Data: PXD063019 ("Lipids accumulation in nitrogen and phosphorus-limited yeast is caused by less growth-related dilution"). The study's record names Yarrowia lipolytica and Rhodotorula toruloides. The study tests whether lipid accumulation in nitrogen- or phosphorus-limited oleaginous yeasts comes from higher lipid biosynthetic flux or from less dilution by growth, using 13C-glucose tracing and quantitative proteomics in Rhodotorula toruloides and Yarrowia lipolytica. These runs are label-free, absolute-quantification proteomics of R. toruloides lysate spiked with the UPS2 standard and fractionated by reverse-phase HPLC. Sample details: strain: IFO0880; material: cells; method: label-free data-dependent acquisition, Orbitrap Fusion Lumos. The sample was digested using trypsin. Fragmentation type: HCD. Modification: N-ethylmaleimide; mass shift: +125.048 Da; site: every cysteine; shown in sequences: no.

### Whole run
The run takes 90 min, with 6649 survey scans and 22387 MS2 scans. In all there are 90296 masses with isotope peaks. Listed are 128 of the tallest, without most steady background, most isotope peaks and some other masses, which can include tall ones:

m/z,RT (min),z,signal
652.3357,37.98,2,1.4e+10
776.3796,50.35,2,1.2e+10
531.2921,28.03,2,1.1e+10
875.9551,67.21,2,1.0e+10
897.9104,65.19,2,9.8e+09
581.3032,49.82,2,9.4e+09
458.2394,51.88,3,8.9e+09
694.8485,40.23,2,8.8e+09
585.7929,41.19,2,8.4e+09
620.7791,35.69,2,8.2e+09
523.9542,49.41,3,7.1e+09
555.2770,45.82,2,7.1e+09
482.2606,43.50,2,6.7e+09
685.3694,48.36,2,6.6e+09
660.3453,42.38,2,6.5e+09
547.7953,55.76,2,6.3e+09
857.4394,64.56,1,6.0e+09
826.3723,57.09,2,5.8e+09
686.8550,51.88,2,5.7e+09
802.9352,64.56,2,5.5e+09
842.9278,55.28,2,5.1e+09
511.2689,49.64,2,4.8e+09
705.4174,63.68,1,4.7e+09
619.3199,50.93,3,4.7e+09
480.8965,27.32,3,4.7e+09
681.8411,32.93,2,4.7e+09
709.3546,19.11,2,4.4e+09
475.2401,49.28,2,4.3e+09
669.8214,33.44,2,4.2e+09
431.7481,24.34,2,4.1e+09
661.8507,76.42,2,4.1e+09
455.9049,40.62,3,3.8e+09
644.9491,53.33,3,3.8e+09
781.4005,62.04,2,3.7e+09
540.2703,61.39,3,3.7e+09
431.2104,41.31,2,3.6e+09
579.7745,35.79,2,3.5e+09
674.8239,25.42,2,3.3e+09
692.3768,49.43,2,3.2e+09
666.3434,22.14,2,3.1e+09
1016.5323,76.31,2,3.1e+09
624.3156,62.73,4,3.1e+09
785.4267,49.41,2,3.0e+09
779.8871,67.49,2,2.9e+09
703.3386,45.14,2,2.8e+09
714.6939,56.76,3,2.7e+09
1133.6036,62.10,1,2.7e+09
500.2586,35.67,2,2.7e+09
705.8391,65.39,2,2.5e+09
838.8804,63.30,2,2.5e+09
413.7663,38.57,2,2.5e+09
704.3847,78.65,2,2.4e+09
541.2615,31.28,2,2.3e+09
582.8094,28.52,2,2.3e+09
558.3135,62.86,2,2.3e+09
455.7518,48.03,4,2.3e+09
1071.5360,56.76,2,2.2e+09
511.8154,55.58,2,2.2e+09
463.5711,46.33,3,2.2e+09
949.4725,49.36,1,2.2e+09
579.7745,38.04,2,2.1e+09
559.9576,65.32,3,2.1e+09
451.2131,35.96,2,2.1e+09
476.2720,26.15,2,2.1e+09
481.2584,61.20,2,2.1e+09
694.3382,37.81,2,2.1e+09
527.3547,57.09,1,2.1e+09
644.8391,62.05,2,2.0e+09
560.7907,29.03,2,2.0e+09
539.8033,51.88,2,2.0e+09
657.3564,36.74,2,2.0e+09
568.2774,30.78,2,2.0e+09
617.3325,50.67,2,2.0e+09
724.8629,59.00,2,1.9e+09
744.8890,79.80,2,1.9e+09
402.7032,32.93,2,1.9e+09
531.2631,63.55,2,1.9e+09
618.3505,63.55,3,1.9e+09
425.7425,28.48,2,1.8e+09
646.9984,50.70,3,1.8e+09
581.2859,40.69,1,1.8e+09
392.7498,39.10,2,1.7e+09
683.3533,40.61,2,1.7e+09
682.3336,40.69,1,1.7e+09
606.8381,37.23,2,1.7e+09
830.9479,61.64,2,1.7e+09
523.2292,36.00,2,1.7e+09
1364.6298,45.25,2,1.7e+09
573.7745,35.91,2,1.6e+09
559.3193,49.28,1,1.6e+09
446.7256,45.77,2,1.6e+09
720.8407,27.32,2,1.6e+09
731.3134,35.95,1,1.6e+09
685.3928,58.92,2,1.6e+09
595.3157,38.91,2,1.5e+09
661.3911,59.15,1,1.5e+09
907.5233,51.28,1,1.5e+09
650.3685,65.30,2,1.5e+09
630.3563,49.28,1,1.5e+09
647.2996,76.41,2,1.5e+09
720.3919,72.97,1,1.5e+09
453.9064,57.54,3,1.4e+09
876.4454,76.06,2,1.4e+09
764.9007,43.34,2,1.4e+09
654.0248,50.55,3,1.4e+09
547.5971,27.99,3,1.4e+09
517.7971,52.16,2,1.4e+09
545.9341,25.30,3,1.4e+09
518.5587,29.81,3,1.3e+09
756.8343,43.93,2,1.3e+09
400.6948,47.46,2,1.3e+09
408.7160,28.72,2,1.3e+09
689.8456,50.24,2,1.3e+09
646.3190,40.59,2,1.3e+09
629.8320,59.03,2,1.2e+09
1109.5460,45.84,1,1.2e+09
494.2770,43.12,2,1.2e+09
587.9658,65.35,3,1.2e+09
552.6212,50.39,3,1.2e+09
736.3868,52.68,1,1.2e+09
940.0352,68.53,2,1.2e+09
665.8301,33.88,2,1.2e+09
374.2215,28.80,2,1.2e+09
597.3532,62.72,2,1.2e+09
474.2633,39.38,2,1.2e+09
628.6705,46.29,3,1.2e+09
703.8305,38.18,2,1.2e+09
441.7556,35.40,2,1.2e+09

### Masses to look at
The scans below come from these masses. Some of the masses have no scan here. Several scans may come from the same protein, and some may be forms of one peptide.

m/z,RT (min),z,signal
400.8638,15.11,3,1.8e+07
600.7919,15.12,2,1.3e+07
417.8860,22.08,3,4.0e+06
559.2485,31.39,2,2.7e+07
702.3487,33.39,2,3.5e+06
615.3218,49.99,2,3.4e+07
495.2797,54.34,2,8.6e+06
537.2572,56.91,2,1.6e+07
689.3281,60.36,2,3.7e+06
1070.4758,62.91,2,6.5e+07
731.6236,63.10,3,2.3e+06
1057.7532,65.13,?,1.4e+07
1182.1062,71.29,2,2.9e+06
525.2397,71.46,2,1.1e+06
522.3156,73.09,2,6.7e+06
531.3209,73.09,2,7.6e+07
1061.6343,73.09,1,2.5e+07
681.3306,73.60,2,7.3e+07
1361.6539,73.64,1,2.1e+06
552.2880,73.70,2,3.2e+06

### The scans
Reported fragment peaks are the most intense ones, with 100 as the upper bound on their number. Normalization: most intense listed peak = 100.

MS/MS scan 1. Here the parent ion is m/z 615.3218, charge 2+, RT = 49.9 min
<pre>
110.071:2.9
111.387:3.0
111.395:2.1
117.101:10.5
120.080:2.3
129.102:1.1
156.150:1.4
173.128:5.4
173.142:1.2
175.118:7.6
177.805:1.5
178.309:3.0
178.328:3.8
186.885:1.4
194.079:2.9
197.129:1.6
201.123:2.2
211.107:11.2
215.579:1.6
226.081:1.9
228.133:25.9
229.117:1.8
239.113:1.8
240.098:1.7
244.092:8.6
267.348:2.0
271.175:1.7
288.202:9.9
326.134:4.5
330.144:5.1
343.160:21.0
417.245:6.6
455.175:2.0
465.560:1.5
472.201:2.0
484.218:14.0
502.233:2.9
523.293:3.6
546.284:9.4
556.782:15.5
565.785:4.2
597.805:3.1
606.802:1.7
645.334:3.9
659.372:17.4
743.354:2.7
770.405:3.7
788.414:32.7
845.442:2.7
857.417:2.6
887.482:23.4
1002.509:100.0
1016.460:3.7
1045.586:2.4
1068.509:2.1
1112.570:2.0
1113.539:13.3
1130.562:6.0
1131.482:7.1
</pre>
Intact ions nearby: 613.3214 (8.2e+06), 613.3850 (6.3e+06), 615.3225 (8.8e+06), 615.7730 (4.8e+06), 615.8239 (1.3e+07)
Ion assignments:
175.12  y1 +R
288.20  y2 +L
417.25  y3 +E
546.28  y4 +E
659.37  y5 +L
788.41  y6 +E
887.48  y7 +V
1002.51  y8 +D
1130.56  y9 +Q
565.79  y9^2
228.13  b2 +VQ
343.16  b3 +D
271.18  y2-NH3
770.41  y6-H2O
1112.57  y9-H2O
1113.54  y9-NH3
556.78  y9-H2O^2
211.11  b2-NH3
326.13  b3-NH3
606.80  prec-NH3^2
201.12  internal VE-CO
229.12  internal VE
244.09  internal QD
472.20  internal QDVE
Candidate: VQDVELEELR [high, 99%]

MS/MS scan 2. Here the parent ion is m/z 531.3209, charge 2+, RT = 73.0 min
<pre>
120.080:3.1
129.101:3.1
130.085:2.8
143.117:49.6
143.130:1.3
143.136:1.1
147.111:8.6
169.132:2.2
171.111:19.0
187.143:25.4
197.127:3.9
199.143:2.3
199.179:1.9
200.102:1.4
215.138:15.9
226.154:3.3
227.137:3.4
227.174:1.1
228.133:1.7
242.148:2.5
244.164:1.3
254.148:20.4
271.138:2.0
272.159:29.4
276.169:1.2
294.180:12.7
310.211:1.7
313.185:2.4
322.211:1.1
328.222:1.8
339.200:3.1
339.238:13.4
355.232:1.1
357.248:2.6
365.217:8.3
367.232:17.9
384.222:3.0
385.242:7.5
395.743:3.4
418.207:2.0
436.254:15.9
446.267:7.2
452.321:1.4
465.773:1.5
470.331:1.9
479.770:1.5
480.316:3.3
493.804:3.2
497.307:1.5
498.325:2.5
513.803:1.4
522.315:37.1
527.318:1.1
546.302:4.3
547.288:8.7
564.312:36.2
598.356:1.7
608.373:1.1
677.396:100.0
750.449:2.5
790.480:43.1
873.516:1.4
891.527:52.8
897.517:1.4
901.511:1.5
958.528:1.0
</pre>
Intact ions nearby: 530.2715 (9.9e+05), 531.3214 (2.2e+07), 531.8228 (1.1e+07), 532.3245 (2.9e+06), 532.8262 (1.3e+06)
Ion assignments:
147.11  y1 +K
294.18  y2 +F
365.22  y3 +A
436.25  y4 +A
564.31  y5 +Q
677.40  y6 +I
339.20  y6^2
790.48  y7 +L
395.74  y7^2
891.53  y8 +T
446.27  y8^2
171.11  b2 +GL
272.16  b3 +T
385.24  b4 +L
498.33  b5 +I
129.10  y1-H2O
130.09  y1-NH3
276.17  y2-H2O
547.29  y5-NH3
873.52  y8-H2O
493.80  y9-H2O^2
254.15  b3-H2O
367.23  b4-H2O
480.32  b5-H2O
608.37  b6-H2O
750.45  b8-H2O
897.52  b9-H2O
143.12  a2
244.16  a3
357.25  a4
470.33  a5
522.32  prec-H2O^2
187.14  internal LT-CO
197.13  internal LT-H2O
199.18  internal LI-CO
200.10  internal QA
215.14  internal LT
227.17  internal LI
242.15  internal IQ
271.14  internal QAA
310.21  internal LTL-H2O
313.19  internal IQA
328.22  internal LTL
355.23  internal LIQ
384.22  internal IQAA
418.21  internal QAAF
120.08  imm. F
Candidate: GLTLIQAAFK [high, 99%]

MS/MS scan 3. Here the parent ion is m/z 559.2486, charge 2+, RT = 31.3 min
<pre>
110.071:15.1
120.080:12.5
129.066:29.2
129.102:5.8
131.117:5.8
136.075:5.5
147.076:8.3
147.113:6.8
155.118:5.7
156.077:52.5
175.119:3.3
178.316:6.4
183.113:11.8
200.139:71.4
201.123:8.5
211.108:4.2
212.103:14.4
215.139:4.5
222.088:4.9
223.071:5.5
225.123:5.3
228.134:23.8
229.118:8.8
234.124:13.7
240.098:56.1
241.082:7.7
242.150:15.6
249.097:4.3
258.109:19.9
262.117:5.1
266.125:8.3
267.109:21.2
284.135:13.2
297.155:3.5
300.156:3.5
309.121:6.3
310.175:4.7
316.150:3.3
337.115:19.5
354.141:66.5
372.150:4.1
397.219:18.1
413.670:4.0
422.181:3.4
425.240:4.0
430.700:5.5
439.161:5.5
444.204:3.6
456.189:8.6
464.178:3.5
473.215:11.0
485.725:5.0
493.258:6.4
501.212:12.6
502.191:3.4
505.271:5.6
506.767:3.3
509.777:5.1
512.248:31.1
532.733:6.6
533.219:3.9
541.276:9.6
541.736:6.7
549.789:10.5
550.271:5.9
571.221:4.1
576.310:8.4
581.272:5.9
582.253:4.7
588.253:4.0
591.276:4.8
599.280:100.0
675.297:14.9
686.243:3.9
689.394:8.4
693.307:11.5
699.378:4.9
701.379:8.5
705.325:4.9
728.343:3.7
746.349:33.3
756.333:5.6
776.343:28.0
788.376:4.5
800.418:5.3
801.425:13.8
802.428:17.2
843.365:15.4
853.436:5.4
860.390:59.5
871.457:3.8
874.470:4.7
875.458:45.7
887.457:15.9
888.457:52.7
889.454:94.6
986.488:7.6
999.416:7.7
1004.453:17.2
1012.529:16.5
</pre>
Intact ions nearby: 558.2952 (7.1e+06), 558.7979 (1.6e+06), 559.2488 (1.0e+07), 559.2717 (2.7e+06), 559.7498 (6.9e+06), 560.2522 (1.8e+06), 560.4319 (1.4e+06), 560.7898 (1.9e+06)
Ion assignments:
156.08  y1 +H
284.14  y2 +Q
397.22  y3 +L
512.25  y4 +D
599.28  y5 +S
746.35  y6 +F
860.39  y7 +N
430.70  y7^2
258.11  b2 +EQ
372.15  b3 +N
266.13  y2-H2O
267.11  y2-NH3
581.27  y5-H2O
582.25  y5-NH3
728.34  y6-H2O
843.37  y7-NH3
422.18  y7-NH3^2
485.73  y8-H2O^2
240.10  b2-H2O
241.08  b2-NH3
354.14  b3-H2O
501.21  b4-H2O
502.19  b4-NH3
201.12  internal DL-CO
229.12  internal DL
234.12  internal NF-CO
242.15  internal LQ
262.12  internal NF
316.15  internal SDL
464.18  internal NFSD
110.07  imm. H
120.08  imm. F
Candidate: EQNFSDLQH [high, 99%]

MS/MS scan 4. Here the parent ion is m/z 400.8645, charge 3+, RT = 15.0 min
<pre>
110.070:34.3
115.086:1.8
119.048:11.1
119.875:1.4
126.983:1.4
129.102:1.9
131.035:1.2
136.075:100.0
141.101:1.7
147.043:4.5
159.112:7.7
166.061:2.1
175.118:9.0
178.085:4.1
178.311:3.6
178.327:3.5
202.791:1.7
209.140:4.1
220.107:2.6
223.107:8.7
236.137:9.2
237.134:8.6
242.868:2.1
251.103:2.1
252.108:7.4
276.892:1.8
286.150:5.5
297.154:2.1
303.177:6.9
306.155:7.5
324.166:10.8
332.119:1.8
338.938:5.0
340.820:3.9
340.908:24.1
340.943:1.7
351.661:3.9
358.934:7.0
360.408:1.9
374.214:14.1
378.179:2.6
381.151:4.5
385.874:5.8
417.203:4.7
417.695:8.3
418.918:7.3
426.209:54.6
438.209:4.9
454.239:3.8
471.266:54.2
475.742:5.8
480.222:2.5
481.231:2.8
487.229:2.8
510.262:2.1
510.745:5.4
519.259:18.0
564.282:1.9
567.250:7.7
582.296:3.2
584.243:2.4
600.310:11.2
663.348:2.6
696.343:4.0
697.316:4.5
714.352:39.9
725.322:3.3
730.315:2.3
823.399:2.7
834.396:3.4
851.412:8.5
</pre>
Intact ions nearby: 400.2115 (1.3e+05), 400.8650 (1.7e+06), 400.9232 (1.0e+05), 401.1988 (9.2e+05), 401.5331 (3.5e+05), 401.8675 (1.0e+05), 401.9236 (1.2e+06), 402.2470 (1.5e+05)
Ion assignments:
175.12  y1 +R
303.18  y2 +Q
374.21  y3 +A
471.27  y4 +P
236.14  y4^2
600.31  y5 +E
714.35  y6 +N
851.41  y7 +H
426.21  y7^2
475.74  y8^2 +V
519.26  y9^2 +S
251.10  b2 +YS
487.23  b4 +VH
730.32  b6 +NE
286.15  y2-NH3
454.24  y4-NH3
582.30  y5-H2O
696.34  y6-H2O
417.20  y7-H2O^2
417.70  y7-NH3^2
510.75  y9-NH3^2
584.24  b5-NH3
223.11  a2
209.14  internal VH-CO
237.13  internal VH
252.11  internal HN
297.15  internal PAQ
306.16  internal SVH-H2O
324.17  internal SVH
381.15  internal HNE
438.21  internal SVHN
480.22  internal VHNE
110.07  imm. H
136.08  imm. Y
Candidate: YSVHNEPAQR [high, 99%]

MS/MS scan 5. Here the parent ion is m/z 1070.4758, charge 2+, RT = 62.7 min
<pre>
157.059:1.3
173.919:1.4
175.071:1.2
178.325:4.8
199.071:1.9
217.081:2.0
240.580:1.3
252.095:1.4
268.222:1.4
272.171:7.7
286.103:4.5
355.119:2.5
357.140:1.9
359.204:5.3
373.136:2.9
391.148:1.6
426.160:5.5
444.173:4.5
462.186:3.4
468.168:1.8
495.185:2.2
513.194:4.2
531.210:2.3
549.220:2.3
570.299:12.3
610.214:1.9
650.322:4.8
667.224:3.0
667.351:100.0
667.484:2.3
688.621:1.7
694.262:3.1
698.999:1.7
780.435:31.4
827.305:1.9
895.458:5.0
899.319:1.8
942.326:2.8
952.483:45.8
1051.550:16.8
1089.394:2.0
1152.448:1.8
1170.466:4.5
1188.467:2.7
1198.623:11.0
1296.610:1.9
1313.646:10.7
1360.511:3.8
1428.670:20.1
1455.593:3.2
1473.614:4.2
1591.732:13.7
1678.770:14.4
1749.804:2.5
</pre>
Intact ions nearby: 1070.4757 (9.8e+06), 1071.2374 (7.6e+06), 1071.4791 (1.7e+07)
Ion assignments:
272.17  y2 +PR
359.20  y3 +S
570.30  y5 +PN
667.35  y6 +P
780.44  y7 +L
895.46  y8 +D
952.48  y9 +G
1051.55  y10 +V
1198.62  y11 +F
1313.65  y12 +D
1428.67  y13 +D
1591.73  y14 +Y
1678.77  y15 +S
1749.80  y16 +A
175.07  b2 +SS
391.15  b4 +ES
462.19  b5 +A
549.22  b6 +S
827.31  b8 +YD
942.33  b9 +D
1089.39  b10 +F
1188.47  b11 +V
1360.51  b13 +GD
1473.61  b14 +L
650.32  y6-NH3
1296.61  y12-NH3
157.06  b2-H2O
286.10  b3-H2O
373.14  b4-H2O
444.17  b5-H2O
531.21  b6-H2O
694.26  b7-H2O
1170.47  b11-H2O
1455.59  b14-H2O
199.07  internal SE-H2O
217.08  internal SE
Candidate: SSESASYDDFVGDLPPNSPR [high, 99%]

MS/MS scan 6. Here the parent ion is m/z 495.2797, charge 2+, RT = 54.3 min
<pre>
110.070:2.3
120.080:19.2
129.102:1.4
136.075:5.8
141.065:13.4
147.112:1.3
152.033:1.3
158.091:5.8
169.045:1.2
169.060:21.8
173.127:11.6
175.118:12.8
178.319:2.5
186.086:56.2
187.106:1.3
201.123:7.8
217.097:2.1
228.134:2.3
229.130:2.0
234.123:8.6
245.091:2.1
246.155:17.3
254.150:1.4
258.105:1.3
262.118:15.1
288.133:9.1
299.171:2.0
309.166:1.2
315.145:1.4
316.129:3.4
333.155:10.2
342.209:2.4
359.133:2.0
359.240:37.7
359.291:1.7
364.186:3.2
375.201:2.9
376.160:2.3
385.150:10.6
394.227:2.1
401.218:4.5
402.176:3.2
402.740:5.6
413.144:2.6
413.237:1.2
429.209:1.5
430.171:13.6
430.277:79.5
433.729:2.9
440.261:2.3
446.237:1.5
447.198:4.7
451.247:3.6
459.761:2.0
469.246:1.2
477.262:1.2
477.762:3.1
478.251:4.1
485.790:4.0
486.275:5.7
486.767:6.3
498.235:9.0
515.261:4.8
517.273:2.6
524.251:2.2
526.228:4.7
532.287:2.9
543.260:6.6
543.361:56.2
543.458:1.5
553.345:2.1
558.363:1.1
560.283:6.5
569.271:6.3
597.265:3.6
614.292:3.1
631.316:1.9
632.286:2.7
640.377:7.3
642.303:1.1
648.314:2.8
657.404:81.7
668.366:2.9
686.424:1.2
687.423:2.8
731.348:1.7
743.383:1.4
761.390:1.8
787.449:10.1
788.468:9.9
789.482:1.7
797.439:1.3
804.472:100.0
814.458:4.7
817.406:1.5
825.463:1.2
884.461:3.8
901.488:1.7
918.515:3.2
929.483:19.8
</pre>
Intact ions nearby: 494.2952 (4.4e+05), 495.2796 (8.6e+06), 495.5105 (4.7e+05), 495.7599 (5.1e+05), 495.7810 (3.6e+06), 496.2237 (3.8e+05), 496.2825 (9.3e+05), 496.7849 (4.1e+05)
Ion assignments:
175.12  y1 +R
246.16  y2 +A
359.24  y3 +L
430.28  y4 +A
543.36  y5 +L
657.40  y6 +N
804.47  y7 +F
402.74  y7^2
918.52  y8 +N
459.76  y8^2
186.09  b2 +AN
333.16  b3 +F
447.20  b4 +N
560.28  b5 +L
631.32  b6 +A
229.13  y2-NH3
342.21  y3-NH3
640.38  y6-NH3
787.45  y7-NH3
394.23  y7-NH3^2
901.49  y8-NH3
451.25  y8-NH3^2
169.06  b2-NH3
315.15  b3-H2O
316.13  b3-NH3
430.17  b4-NH3
543.26  b5-NH3
614.29  b6-NH3
158.09  a2
532.29  a5
486.28  prec-H2O^2
486.77  prec-NH3^2
228.13  internal NL
234.12  internal NF-CO
262.12  internal NF
299.17  internal NLA
375.20  internal FNL
376.16  internal NFN
446.24  internal FNLA
120.08  imm. F
Candidate: ANFNLALAR [high, 99%]

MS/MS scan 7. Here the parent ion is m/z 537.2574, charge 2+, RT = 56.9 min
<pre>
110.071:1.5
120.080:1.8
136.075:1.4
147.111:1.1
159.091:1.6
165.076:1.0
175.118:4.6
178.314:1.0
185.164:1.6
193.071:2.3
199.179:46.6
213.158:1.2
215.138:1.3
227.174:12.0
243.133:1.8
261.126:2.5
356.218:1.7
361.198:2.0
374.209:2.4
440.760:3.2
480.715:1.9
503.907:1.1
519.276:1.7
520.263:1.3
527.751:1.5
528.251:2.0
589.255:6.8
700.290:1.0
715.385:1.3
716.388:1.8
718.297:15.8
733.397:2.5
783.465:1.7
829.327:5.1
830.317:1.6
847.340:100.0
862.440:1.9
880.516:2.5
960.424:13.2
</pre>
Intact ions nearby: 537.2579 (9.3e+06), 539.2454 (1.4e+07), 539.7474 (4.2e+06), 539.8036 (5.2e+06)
Ion assignments:
175.12  y1 +R
361.20  y2 +W
589.26  y3 +C
718.30  y4 +E
847.34  y5 +E
960.42  y6 +I
480.72  y6^2
227.17  b2 +LI
356.22  b3 +E
700.29  y4-H2O
829.33  y5-H2O
830.32  y5-NH3
199.18  a2
528.25  prec-H2O^2
215.14  internal IE-CO
243.13  internal IE
159.09  imm. W
Candidate: LIEECWR [high, 99%]

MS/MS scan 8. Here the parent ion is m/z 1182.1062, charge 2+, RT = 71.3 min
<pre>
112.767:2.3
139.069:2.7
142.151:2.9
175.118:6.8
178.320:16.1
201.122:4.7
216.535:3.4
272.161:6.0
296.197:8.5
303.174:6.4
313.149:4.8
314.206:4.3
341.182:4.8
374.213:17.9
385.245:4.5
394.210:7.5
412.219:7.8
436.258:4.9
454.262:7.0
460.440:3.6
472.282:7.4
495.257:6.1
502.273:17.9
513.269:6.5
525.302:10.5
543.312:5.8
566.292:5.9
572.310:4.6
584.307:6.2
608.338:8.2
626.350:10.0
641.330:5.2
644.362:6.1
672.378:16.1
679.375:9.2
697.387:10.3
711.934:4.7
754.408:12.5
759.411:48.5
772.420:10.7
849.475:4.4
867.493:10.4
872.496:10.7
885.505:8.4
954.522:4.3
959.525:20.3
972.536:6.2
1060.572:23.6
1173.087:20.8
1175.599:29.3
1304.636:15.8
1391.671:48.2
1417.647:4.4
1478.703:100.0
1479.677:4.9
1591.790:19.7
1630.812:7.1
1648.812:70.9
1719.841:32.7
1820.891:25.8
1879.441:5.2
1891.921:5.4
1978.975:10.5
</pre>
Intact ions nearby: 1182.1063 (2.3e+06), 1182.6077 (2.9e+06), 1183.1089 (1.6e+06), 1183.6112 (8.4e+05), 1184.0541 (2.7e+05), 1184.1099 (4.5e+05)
Ion assignments:
175.12  y1 +R
303.17  y2 +Q
374.21  y3 +A
502.27  y4 +Q
672.38  y6 +GL
759.41  y7 +S
872.50  y8 +I
959.53  y9 +S
1060.57  y10 +T
1175.60  y11 +D
1304.64  y12 +E
1391.67  y13 +S
1478.70  y14 +S
1591.79  y15 +L
1648.81  y16 +G
1719.84  y17 +A
1820.89  y18 +T
1891.92  y19 +A
1978.98  y20 +S
201.12  b2 +LS
314.21  b3 +L
385.25  b4 +A
472.28  b5 +S
543.31  b6 +A
644.36  b7 +T
772.42  b9 +AG
885.51  b10 +L
972.54  b11 +S
1630.81  y16-H2O
296.20  b3-H2O
454.26  b5-H2O
525.30  b6-H2O
626.35  b7-H2O
697.39  b8-H2O
754.41  b9-H2O
867.49  b10-H2O
954.52  b11-H2O
1173.09  prec-H2O^2
272.16  internal SLA
Candidate: LSLASATAGLSSEDTSISGLQAQR [high, 99%]

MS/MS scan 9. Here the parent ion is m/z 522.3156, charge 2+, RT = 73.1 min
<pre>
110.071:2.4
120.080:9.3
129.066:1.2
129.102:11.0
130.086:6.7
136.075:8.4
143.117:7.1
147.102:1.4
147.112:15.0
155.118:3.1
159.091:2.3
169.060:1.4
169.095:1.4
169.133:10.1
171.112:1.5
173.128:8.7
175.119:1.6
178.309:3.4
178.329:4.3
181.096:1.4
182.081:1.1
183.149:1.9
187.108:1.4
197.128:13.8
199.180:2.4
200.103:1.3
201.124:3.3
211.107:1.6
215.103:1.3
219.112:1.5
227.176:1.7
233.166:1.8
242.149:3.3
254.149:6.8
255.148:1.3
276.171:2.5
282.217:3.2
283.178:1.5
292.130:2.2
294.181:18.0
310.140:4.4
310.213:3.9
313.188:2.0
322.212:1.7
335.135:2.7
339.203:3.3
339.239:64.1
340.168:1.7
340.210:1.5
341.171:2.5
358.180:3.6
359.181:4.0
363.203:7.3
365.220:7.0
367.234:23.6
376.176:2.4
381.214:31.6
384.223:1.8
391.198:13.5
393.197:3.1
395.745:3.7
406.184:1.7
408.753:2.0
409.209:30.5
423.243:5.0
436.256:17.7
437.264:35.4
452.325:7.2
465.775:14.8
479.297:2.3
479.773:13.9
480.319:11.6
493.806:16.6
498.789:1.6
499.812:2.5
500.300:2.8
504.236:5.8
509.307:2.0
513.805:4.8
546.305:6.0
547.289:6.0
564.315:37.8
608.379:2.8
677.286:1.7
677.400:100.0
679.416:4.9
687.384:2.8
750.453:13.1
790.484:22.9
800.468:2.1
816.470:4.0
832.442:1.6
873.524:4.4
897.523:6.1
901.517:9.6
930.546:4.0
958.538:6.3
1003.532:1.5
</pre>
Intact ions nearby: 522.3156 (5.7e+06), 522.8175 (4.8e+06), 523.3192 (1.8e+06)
Compared with scan 2, the neutral mass is about 18.01 Da lighter. The peaks in common include scan 2's y2, y3, y4, y5, y6, y6^2, y7 and y7^2. Shifted by that mass, divided by the ion's charge: scan 2's b3 to 254.15, b4 to 367.23, b5 to 480.32, y8 to 873.52, y8^2 to 437.26.
Ion assignments:
147.11  y1 +K
294.18  y2 +F
365.22  y3 +A
436.26  y4 +A
564.32  y5 +Q
677.40  y6 +I
339.20  y6^2
790.48  y7 +L
395.75  y7^2
873.52  y8 +T[Dehydrated]
437.26  y8^2
493.81  y9^2 +L
171.11  b2 +GL
254.15  b3 +T[Dehydrated]
367.23  b4 +L
480.32  b5 +I
608.38  b6 +Q
679.42  b7 +A
750.45  b8 +A
897.52  b9 +F
129.10  y1-H2O
130.09  y1-NH3
276.17  y2-H2O
547.29  y5-NH3
143.12  a2
339.24  a4
452.33  a5
513.81  prec-NH3^2
169.13  internal LT[Dehydrated]-CO
197.13  internal LT[Dehydrated]
199.18  internal LI-CO
200.10  internal QA
219.11  internal AF
227.18  internal LI
242.15  internal IQ
310.21  internal LT[Dehydrated]L
313.19  internal IQA
384.22  internal IQAA
120.08  imm. F
Candidate: GLT[Dehydrated]LIQAAFK [fairly high, 90%]

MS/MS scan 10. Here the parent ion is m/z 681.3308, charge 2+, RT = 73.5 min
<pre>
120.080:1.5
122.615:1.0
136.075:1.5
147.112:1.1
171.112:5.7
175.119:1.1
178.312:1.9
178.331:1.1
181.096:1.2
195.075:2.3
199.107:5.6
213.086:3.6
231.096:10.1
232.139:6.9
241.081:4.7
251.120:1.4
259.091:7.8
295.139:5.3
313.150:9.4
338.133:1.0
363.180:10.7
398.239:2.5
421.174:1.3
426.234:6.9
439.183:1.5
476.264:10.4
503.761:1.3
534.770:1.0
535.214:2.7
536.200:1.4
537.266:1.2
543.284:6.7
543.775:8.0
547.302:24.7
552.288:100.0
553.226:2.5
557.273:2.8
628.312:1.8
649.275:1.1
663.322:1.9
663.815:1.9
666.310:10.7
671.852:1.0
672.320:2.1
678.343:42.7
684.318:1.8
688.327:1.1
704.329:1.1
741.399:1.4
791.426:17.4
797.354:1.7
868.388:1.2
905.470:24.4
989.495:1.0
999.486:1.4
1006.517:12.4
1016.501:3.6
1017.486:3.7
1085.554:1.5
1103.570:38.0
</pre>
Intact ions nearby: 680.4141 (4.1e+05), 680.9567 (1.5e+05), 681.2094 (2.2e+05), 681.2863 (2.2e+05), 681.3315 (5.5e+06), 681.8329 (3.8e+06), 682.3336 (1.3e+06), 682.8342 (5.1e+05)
Ion assignments:
175.12  y1 +R
232.14  y2 +G
363.18  y3 +M
476.26  y4 +L
547.30  y5 +A
678.34  y6 +M
791.43  y7 +L
905.47  y8 +N
1006.52  y9 +T
503.76  y9^2
1103.57  y10 +P
552.29  y10^2
259.09  b2 +EE
684.32  b6
999.49  b9 +MAL
989.50  y9-NH3
1085.55  y10-H2O
543.28  y10-H2O^2
543.78  y10-NH3^2
241.08  b2-H2O
338.13  b3-H2O
439.18  b4-H2O
553.23  b5-H2O
666.31  b6-H2O
797.35  b7-H2O
868.39  b8-H2O
231.10  a2
672.32  prec-H2O^2
171.11  internal PT-CO
181.10  internal PT-H2O
199.11  internal PT
295.14  internal PTN-H2O
313.15  internal PTN
426.23  internal PTNL
557.27  internal PTNLM
628.31  internal PTNLMA
Candidate: EEPTNLMALMGR [high, 99%]

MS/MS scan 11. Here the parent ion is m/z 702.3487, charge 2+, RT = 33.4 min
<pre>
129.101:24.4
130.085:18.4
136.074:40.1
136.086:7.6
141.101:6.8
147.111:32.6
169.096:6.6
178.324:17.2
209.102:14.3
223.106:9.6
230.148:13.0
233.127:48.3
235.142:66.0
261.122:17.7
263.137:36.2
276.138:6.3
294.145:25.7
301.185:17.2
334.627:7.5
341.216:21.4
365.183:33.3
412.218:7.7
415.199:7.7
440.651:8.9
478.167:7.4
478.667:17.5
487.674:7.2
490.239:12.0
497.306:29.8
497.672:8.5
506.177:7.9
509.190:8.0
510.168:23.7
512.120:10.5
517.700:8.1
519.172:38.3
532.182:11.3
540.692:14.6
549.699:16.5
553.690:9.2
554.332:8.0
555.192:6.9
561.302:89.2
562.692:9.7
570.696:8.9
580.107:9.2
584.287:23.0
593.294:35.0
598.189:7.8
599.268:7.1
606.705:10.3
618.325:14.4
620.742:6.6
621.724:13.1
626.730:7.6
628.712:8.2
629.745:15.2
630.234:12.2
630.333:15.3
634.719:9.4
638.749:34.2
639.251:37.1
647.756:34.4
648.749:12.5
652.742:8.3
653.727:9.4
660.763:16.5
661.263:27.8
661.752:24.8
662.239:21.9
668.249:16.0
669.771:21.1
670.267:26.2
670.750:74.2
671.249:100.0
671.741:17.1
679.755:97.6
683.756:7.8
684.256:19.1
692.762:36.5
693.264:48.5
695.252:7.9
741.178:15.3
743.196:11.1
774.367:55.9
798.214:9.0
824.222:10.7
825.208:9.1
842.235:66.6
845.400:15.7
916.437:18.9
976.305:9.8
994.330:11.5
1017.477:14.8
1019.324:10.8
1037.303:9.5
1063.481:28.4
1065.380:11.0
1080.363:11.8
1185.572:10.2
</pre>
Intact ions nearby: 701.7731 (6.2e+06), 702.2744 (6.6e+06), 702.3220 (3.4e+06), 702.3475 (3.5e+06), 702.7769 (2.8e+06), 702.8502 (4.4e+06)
Ion assignments:
774.37  y8
845.40  y9 +A
916.44  y10 +A
1017.48  y11 +T
1185.57  y13 +PA
593.29  y13^2
584.29  y13-H2O^2
Candidate: FAPATAAPDSAAASR [medium, 75%]

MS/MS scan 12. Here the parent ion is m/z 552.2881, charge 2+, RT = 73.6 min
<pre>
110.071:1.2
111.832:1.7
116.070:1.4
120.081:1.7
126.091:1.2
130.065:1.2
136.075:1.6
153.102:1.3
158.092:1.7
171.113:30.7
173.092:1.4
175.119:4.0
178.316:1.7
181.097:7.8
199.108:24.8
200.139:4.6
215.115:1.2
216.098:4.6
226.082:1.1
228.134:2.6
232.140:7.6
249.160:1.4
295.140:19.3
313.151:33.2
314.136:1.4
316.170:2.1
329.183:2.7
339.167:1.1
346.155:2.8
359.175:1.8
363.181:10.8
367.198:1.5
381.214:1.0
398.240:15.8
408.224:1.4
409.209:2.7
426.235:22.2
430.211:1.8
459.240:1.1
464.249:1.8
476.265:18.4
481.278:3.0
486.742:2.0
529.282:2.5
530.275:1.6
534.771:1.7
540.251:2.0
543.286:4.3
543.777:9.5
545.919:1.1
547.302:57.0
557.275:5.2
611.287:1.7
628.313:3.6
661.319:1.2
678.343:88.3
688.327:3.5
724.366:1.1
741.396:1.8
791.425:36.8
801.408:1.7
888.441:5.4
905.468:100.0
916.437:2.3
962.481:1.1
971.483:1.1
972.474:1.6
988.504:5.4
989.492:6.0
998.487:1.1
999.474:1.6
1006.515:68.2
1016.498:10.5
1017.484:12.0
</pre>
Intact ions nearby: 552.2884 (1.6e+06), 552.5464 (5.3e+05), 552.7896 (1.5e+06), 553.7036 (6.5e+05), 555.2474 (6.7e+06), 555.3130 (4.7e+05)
Compared with scan 10, this peptide measures about 258.09 Da lighter. Recurring here: scan 10's y2, y3, y4, y5, y6, y7, y8 and y9. Moved by the same mass: scan 10's b6 to 426.24 (b4 here), b9 to 741.40 (b7 here).
Ion assignments:
175.12  y1 +R
232.14  y2 +G
363.18  y3 +M
476.27  y4 +L
547.30  y5 +A
678.34  y6 +M
791.43  y7 +L
905.47  y8 +N
1006.52  y9 +T
199.11  b2 +PT
313.15  b3 +N
426.24  b4 +L
557.28  b5 +M
628.31  b6 +A
741.40  b7 +L
158.09  y1-NH3
215.12  y2-NH3
346.16  y3-NH3
459.24  y4-NH3
530.28  y5-NH3
661.32  y6-NH3
888.44  y8-NH3
988.50  y9-H2O
989.49  y9-NH3
181.10  b2-H2O
295.14  b3-H2O
408.22  b4-H2O
409.21  b4-NH3
540.25  b5-NH3
611.29  b6-NH3
724.37  b7-NH3
171.11  a2
398.24  a4
529.28  a5
543.29  prec-H2O^2
543.78  prec-NH3^2
200.14  internal NL-CO
216.10  internal TN
228.13  internal NL
316.17  internal LMA
329.18  internal TNL
359.18  internal NLM
430.21  internal NLMA
Candidate: PTNLMALMGR [high, 99%]

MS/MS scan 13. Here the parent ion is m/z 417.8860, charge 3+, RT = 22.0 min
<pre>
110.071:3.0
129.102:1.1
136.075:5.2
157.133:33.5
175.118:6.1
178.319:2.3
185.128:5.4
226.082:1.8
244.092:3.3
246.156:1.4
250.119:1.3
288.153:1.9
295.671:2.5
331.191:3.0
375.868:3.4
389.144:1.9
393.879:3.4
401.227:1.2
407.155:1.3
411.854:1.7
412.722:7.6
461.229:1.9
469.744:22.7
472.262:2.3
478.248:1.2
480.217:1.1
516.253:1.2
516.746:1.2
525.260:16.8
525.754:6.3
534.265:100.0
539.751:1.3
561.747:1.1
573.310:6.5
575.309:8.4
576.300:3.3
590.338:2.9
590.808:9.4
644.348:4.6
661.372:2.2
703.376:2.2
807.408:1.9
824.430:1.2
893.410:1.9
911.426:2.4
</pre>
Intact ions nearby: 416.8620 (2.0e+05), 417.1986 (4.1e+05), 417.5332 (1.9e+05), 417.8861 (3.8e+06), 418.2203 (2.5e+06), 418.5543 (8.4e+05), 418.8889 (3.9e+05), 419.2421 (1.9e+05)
Ion assignments:
175.12  y1 +R
590.34  y5
295.67  y5^2
661.37  y6 +A
331.19  y6^2
824.43  y7 +Y
412.72  y7^2
469.74  y8^2 +N
534.27  y9^2 +E
590.81  y10^2 +I
185.13  b2 +AI
401.23  y3-NH3
472.26  y4-NH3
573.31  y5-NH3
644.35  y6-NH3
807.41  y7-NH3
461.23  y8-NH3^2
525.26  y9-H2O^2
525.75  y9-NH3^2
157.13  a2
226.08  internal EN-H2O
244.09  internal EN
389.14  internal ENY-H2O
407.16  internal ENY
136.08  imm. Y
Candidate: AIENYATASRR [high, 99%]

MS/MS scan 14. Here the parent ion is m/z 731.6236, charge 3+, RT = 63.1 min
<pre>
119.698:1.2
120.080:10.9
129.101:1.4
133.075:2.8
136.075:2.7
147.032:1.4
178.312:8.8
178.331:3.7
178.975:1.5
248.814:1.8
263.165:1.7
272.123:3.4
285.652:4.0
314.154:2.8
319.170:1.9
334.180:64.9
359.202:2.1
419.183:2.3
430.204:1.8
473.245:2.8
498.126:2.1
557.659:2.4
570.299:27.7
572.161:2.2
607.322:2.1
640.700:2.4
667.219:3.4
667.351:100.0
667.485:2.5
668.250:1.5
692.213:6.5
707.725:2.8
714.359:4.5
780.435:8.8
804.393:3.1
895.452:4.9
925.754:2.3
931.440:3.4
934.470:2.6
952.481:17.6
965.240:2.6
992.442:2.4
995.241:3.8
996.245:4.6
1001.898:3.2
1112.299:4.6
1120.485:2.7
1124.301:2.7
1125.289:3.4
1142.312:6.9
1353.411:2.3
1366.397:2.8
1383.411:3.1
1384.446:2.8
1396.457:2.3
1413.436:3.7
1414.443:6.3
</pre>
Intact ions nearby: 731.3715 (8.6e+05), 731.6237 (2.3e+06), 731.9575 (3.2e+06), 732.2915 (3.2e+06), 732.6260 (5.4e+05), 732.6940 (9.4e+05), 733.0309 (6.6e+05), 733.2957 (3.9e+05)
Ion assignments:
359.20  y3 +SPR
473.25  y4 +N
570.30  y5 +P
285.65  y5^2
667.35  y6 +P
334.18  y6^2
780.44  y7 +L
895.45  y8 +D
952.48  y9 +G
995.24  b9
1142.31  b10 +F
1413.44  b13 +VGD
934.47  y9-H2O
1124.30  b10-H2O
272.12  internal VGD
120.08  imm. F
136.08  imm. Y
996.25  b9 isotope
1414.44  b13 isotope
Candidate: SSESASYDDFVGDLPPNSPR with an iron(III) ion in place of three protons (+52.911 Da) (unlocalised) [low, 40%]

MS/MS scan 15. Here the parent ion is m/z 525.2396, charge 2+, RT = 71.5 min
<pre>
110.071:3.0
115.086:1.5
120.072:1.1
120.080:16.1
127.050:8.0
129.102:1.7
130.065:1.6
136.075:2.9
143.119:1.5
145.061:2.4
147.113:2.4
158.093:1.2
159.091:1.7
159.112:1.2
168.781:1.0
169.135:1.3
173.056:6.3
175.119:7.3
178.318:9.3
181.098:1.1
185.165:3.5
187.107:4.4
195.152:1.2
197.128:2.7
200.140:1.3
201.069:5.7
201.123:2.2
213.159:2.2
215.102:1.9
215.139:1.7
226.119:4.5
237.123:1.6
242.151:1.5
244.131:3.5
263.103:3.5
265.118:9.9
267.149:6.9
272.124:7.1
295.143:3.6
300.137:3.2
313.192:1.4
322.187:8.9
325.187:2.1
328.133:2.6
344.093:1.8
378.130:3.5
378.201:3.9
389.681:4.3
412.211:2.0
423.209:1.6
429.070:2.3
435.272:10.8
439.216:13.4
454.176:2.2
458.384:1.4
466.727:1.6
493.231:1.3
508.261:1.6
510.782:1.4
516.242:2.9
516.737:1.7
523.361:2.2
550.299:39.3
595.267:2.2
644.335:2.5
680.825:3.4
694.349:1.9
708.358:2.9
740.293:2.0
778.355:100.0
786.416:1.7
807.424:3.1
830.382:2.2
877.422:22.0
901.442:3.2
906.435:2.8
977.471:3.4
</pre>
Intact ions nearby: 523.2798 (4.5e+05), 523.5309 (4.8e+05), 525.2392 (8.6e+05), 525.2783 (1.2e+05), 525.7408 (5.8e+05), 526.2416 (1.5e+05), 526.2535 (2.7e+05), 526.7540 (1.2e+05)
Ion assignments:
175.12  y1 +R
322.19  y2 +F
435.27  y3 +I
550.30  y4 +D
778.36  y5 +C
389.68  y5^2
877.42  y6 +V
439.22  y6^2
173.06  b2 +GD
272.12  b3 +V
158.09  y1-NH3
145.06  a2
244.13  a3
187.11  internal DV-CO
215.10  internal DV
300.14  internal VC-CO
328.13  internal VC
344.09  internal CD
120.08  imm. F
Candidate: GDVCDIFR [high, 99%]

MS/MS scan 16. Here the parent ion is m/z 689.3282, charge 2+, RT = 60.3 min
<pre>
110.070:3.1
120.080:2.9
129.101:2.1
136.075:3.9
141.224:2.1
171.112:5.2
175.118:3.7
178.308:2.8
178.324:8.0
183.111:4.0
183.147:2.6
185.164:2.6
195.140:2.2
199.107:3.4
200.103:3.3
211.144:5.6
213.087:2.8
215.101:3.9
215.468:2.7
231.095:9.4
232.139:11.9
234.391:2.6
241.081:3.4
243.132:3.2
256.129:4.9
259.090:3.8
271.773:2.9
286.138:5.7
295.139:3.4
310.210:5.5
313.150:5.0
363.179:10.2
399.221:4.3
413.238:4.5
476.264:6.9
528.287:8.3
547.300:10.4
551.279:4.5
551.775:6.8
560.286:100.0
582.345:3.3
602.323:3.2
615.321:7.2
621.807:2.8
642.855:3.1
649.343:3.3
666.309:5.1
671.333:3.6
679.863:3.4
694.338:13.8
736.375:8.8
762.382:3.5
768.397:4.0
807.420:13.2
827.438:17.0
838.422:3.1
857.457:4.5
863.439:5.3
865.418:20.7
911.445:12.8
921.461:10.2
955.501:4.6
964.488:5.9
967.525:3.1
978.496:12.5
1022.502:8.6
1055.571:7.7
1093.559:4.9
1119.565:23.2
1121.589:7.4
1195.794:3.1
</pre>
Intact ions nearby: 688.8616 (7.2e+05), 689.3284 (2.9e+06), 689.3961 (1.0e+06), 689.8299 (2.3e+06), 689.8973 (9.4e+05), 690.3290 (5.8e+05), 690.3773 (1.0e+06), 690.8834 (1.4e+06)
Compared with scan 10, this peptide measures about 15.99 Da heavier. The peaks in common include scan 10's b2, y1, y2, y3, y4 and y5. Shifted by that mass: scan 10's y6 to 694.34, y7 to 807.42, y8 to 921.46, y9 to 1022.50, y10 to 1119.57.
Ion assignments:
175.12  y1 +R
232.14  y2 +G
363.18  y3 +M
476.26  y4 +L
547.30  y5 +A
694.34  y6 +M[Oxidation]
807.42  y7 +L
921.46  y8 +N
1022.50  y9 +T
1119.57  y10 +P
560.29  y10^2
259.09  b2 +EE
528.29  y10-CH4SO^2
551.28  y10-H2O^2
551.78  y10-NH3^2
241.08  b2-H2O
666.31  b6-H2O
231.10  a2
171.11  internal PT-CO
199.11  internal PT
295.14  internal PTN-H2O
313.15  internal PTN
Candidate: EEPTNLM[Oxidation]ALMGR [high, 99%]

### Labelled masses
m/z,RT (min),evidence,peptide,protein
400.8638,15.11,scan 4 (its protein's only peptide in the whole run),YSVHNEPAQR,FGENESH: predicted gene_2.196 protein (A0A0K3CDA8) (rests on one peptide)
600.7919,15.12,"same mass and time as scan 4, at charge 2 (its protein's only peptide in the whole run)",YSVHNEPAQR,FGENESH: predicted gene_2.196 protein (A0A0K3CDA8) (rests on one peptide)
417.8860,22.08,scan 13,AIENYATASRR,BY PROTMAP: gi|472580707|gb|EMS18485.1| Pol II transcription elongation factor [Rhodosporidium toruloides NP11] gi|647402933|emb|CDR49121.1| RHTO0S23e01068g1_1 [Rhodosporidium toruloides] (A0A0K3C6C1)
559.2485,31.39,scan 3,EQNFSDLQH,BY PROTMAP: gi|472580707|gb|EMS18485.1| Pol II transcription elongation factor [Rhodosporidium toruloides NP11] gi|647402933|emb|CDR49121.1| RHTO0S23e01068g1_1 [Rhodosporidium toruloides] (A0A0K3C6C1)
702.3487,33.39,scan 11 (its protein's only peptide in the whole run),FAPATAAPDSAAASR (uncertain),"BY PROTMAP: gi|647399997|emb|CDR45054.1| RHTO0S10e04566g1_1 [Rhodosporidium toruloides] (A0A0K3CFZ4), if the peptide is right (rests on one peptide)"
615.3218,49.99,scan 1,VQDVELEELR,BY PROTMAP: gi|472582608|gb|EMS20286.1| bZIP transcription factor (AP-1) [Rhodosporidium toruloides NP11] gi|647399072|emb|CDR43478.1| RHTO0S08e02278g1_1 [Rhodosporidium toruloides] (A0A0K3CEF0)
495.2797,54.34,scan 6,ANFNLALAR,BY PROTMAP: gi|472580707|gb|EMS18485.1| Pol II transcription elongation factor [Rhodosporidium toruloides NP11] gi|647402933|emb|CDR49121.1| RHTO0S23e01068g1_1 [Rhodosporidium toruloides] (A0A0K3C6C1)
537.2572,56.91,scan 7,LIEECWR,BY PROTMAP: gi|472580707|gb|EMS18485.1| Pol II transcription elongation factor [Rhodosporidium toruloides NP11] gi|647402933|emb|CDR49121.1| RHTO0S23e01068g1_1 [Rhodosporidium toruloides] (A0A0K3C6C1)
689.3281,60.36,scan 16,EEPTNLM[Oxidation]ALMGR,BY PROTMAP: gi|472580707|gb|EMS18485.1| Pol II transcription elongation factor [Rhodosporidium toruloides NP11] gi|647402933|emb|CDR49121.1| RHTO0S23e01068g1_1 [Rhodosporidium toruloides] (A0A0K3C6C1)
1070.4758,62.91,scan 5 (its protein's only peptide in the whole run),SSESASYDDFVGDLPPNSPR,Cofilin (A0A511KKW7) (rests on one peptide)
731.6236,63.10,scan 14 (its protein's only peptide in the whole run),"SSESASYDDFVGDLPPNSPR plus an iron(III) ion in place of three protons (+52.911 Da), site not determined (only a guess)","Cofilin (A0A511KKW7), if the peptide is right (rests on one peptide)"
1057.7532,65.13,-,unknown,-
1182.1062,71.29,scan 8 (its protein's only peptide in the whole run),LSLASATAGLSSEDTSISGLQAQR,histidine kinase (A0A0K3CJ16) (rests on one peptide)
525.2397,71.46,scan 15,GDVCDIFR,BY PROTMAP: gi|472582608|gb|EMS20286.1| bZIP transcription factor (AP-1) [Rhodosporidium toruloides NP11] gi|647399072|emb|CDR43478.1| RHTO0S08e02278g1_1 [Rhodosporidium toruloides] (A0A0K3CEF0)
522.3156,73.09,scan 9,GLT[Dehydrated]LIQAAFK,BY PROTMAP: gi|472580707|gb|EMS18485.1| Pol II transcription elongation factor [Rhodosporidium toruloides NP11] gi|647402933|emb|CDR49121.1| RHTO0S23e01068g1_1 [Rhodosporidium toruloides] (A0A0K3C6C1)
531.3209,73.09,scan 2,GLTLIQAAFK,BY PROTMAP: gi|472580707|gb|EMS18485.1| Pol II transcription elongation factor [Rhodosporidium toruloides NP11] gi|647402933|emb|CDR49121.1| RHTO0S23e01068g1_1 [Rhodosporidium toruloides] (A0A0K3C6C1)
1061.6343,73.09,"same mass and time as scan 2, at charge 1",GLTLIQAAFK,BY PROTMAP: gi|472580707|gb|EMS18485.1| Pol II transcription elongation factor [Rhodosporidium toruloides NP11] gi|647402933|emb|CDR49121.1| RHTO0S23e01068g1_1 [Rhodosporidium toruloides] (A0A0K3C6C1)
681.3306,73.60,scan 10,EEPTNLMALMGR,BY PROTMAP: gi|472580707|gb|EMS18485.1| Pol II transcription elongation factor [Rhodosporidium toruloides NP11] gi|647402933|emb|CDR49121.1| RHTO0S23e01068g1_1 [Rhodosporidium toruloides] (A0A0K3C6C1)
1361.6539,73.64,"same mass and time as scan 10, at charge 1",EEPTNLMALMGR,BY PROTMAP: gi|472580707|gb|EMS18485.1| Pol II transcription elongation factor [Rhodosporidium toruloides NP11] gi|647402933|emb|CDR49121.1| RHTO0S23e01068g1_1 [Rhodosporidium toruloides] (A0A0K3C6C1)
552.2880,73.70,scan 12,PTNLMALMGR,BY PROTMAP: gi|472580707|gb|EMS18485.1| Pol II transcription elongation factor [Rhodosporidium toruloides NP11] gi|647402933|emb|CDR49121.1| RHTO0S23e01068g1_1 [Rhodosporidium toruloides] (A0A0K3C6C1)

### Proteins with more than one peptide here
- Scans 1 and 15: 2 peptides of BY PROTMAP: gi|472582608|gb|EMS20286.1| bZIP transcription factor (AP-1) [Rhodosporidium toruloides NP11] gi|647399072|emb|CDR43478.1| RHTO0S08e02278g1_1 [Rhodosporidium toruloides] (FGENESH: predicted gene_5.348, A0A0K3CEF0). These scans cover residues 92-101 and 394-401 of its 417 residues.
- Scans 2, 3, 6, 7, 9, 10, 12, 13 and 16: 7 peptides of BY PROTMAP: gi|472580707|gb|EMS18485.1| Pol II transcription elongation factor [Rhodosporidium toruloides NP11] gi|647402933|emb|CDR49121.1| RHTO0S23e01068g1_1 [Rhodosporidium toruloides] (FGENESH: predicted gene_1.53, A0A0K3C6C1). These scans cover residues 74-80, 117-125, 217-228, 326-335, 897-907 and 931-939 of its 1222 residues.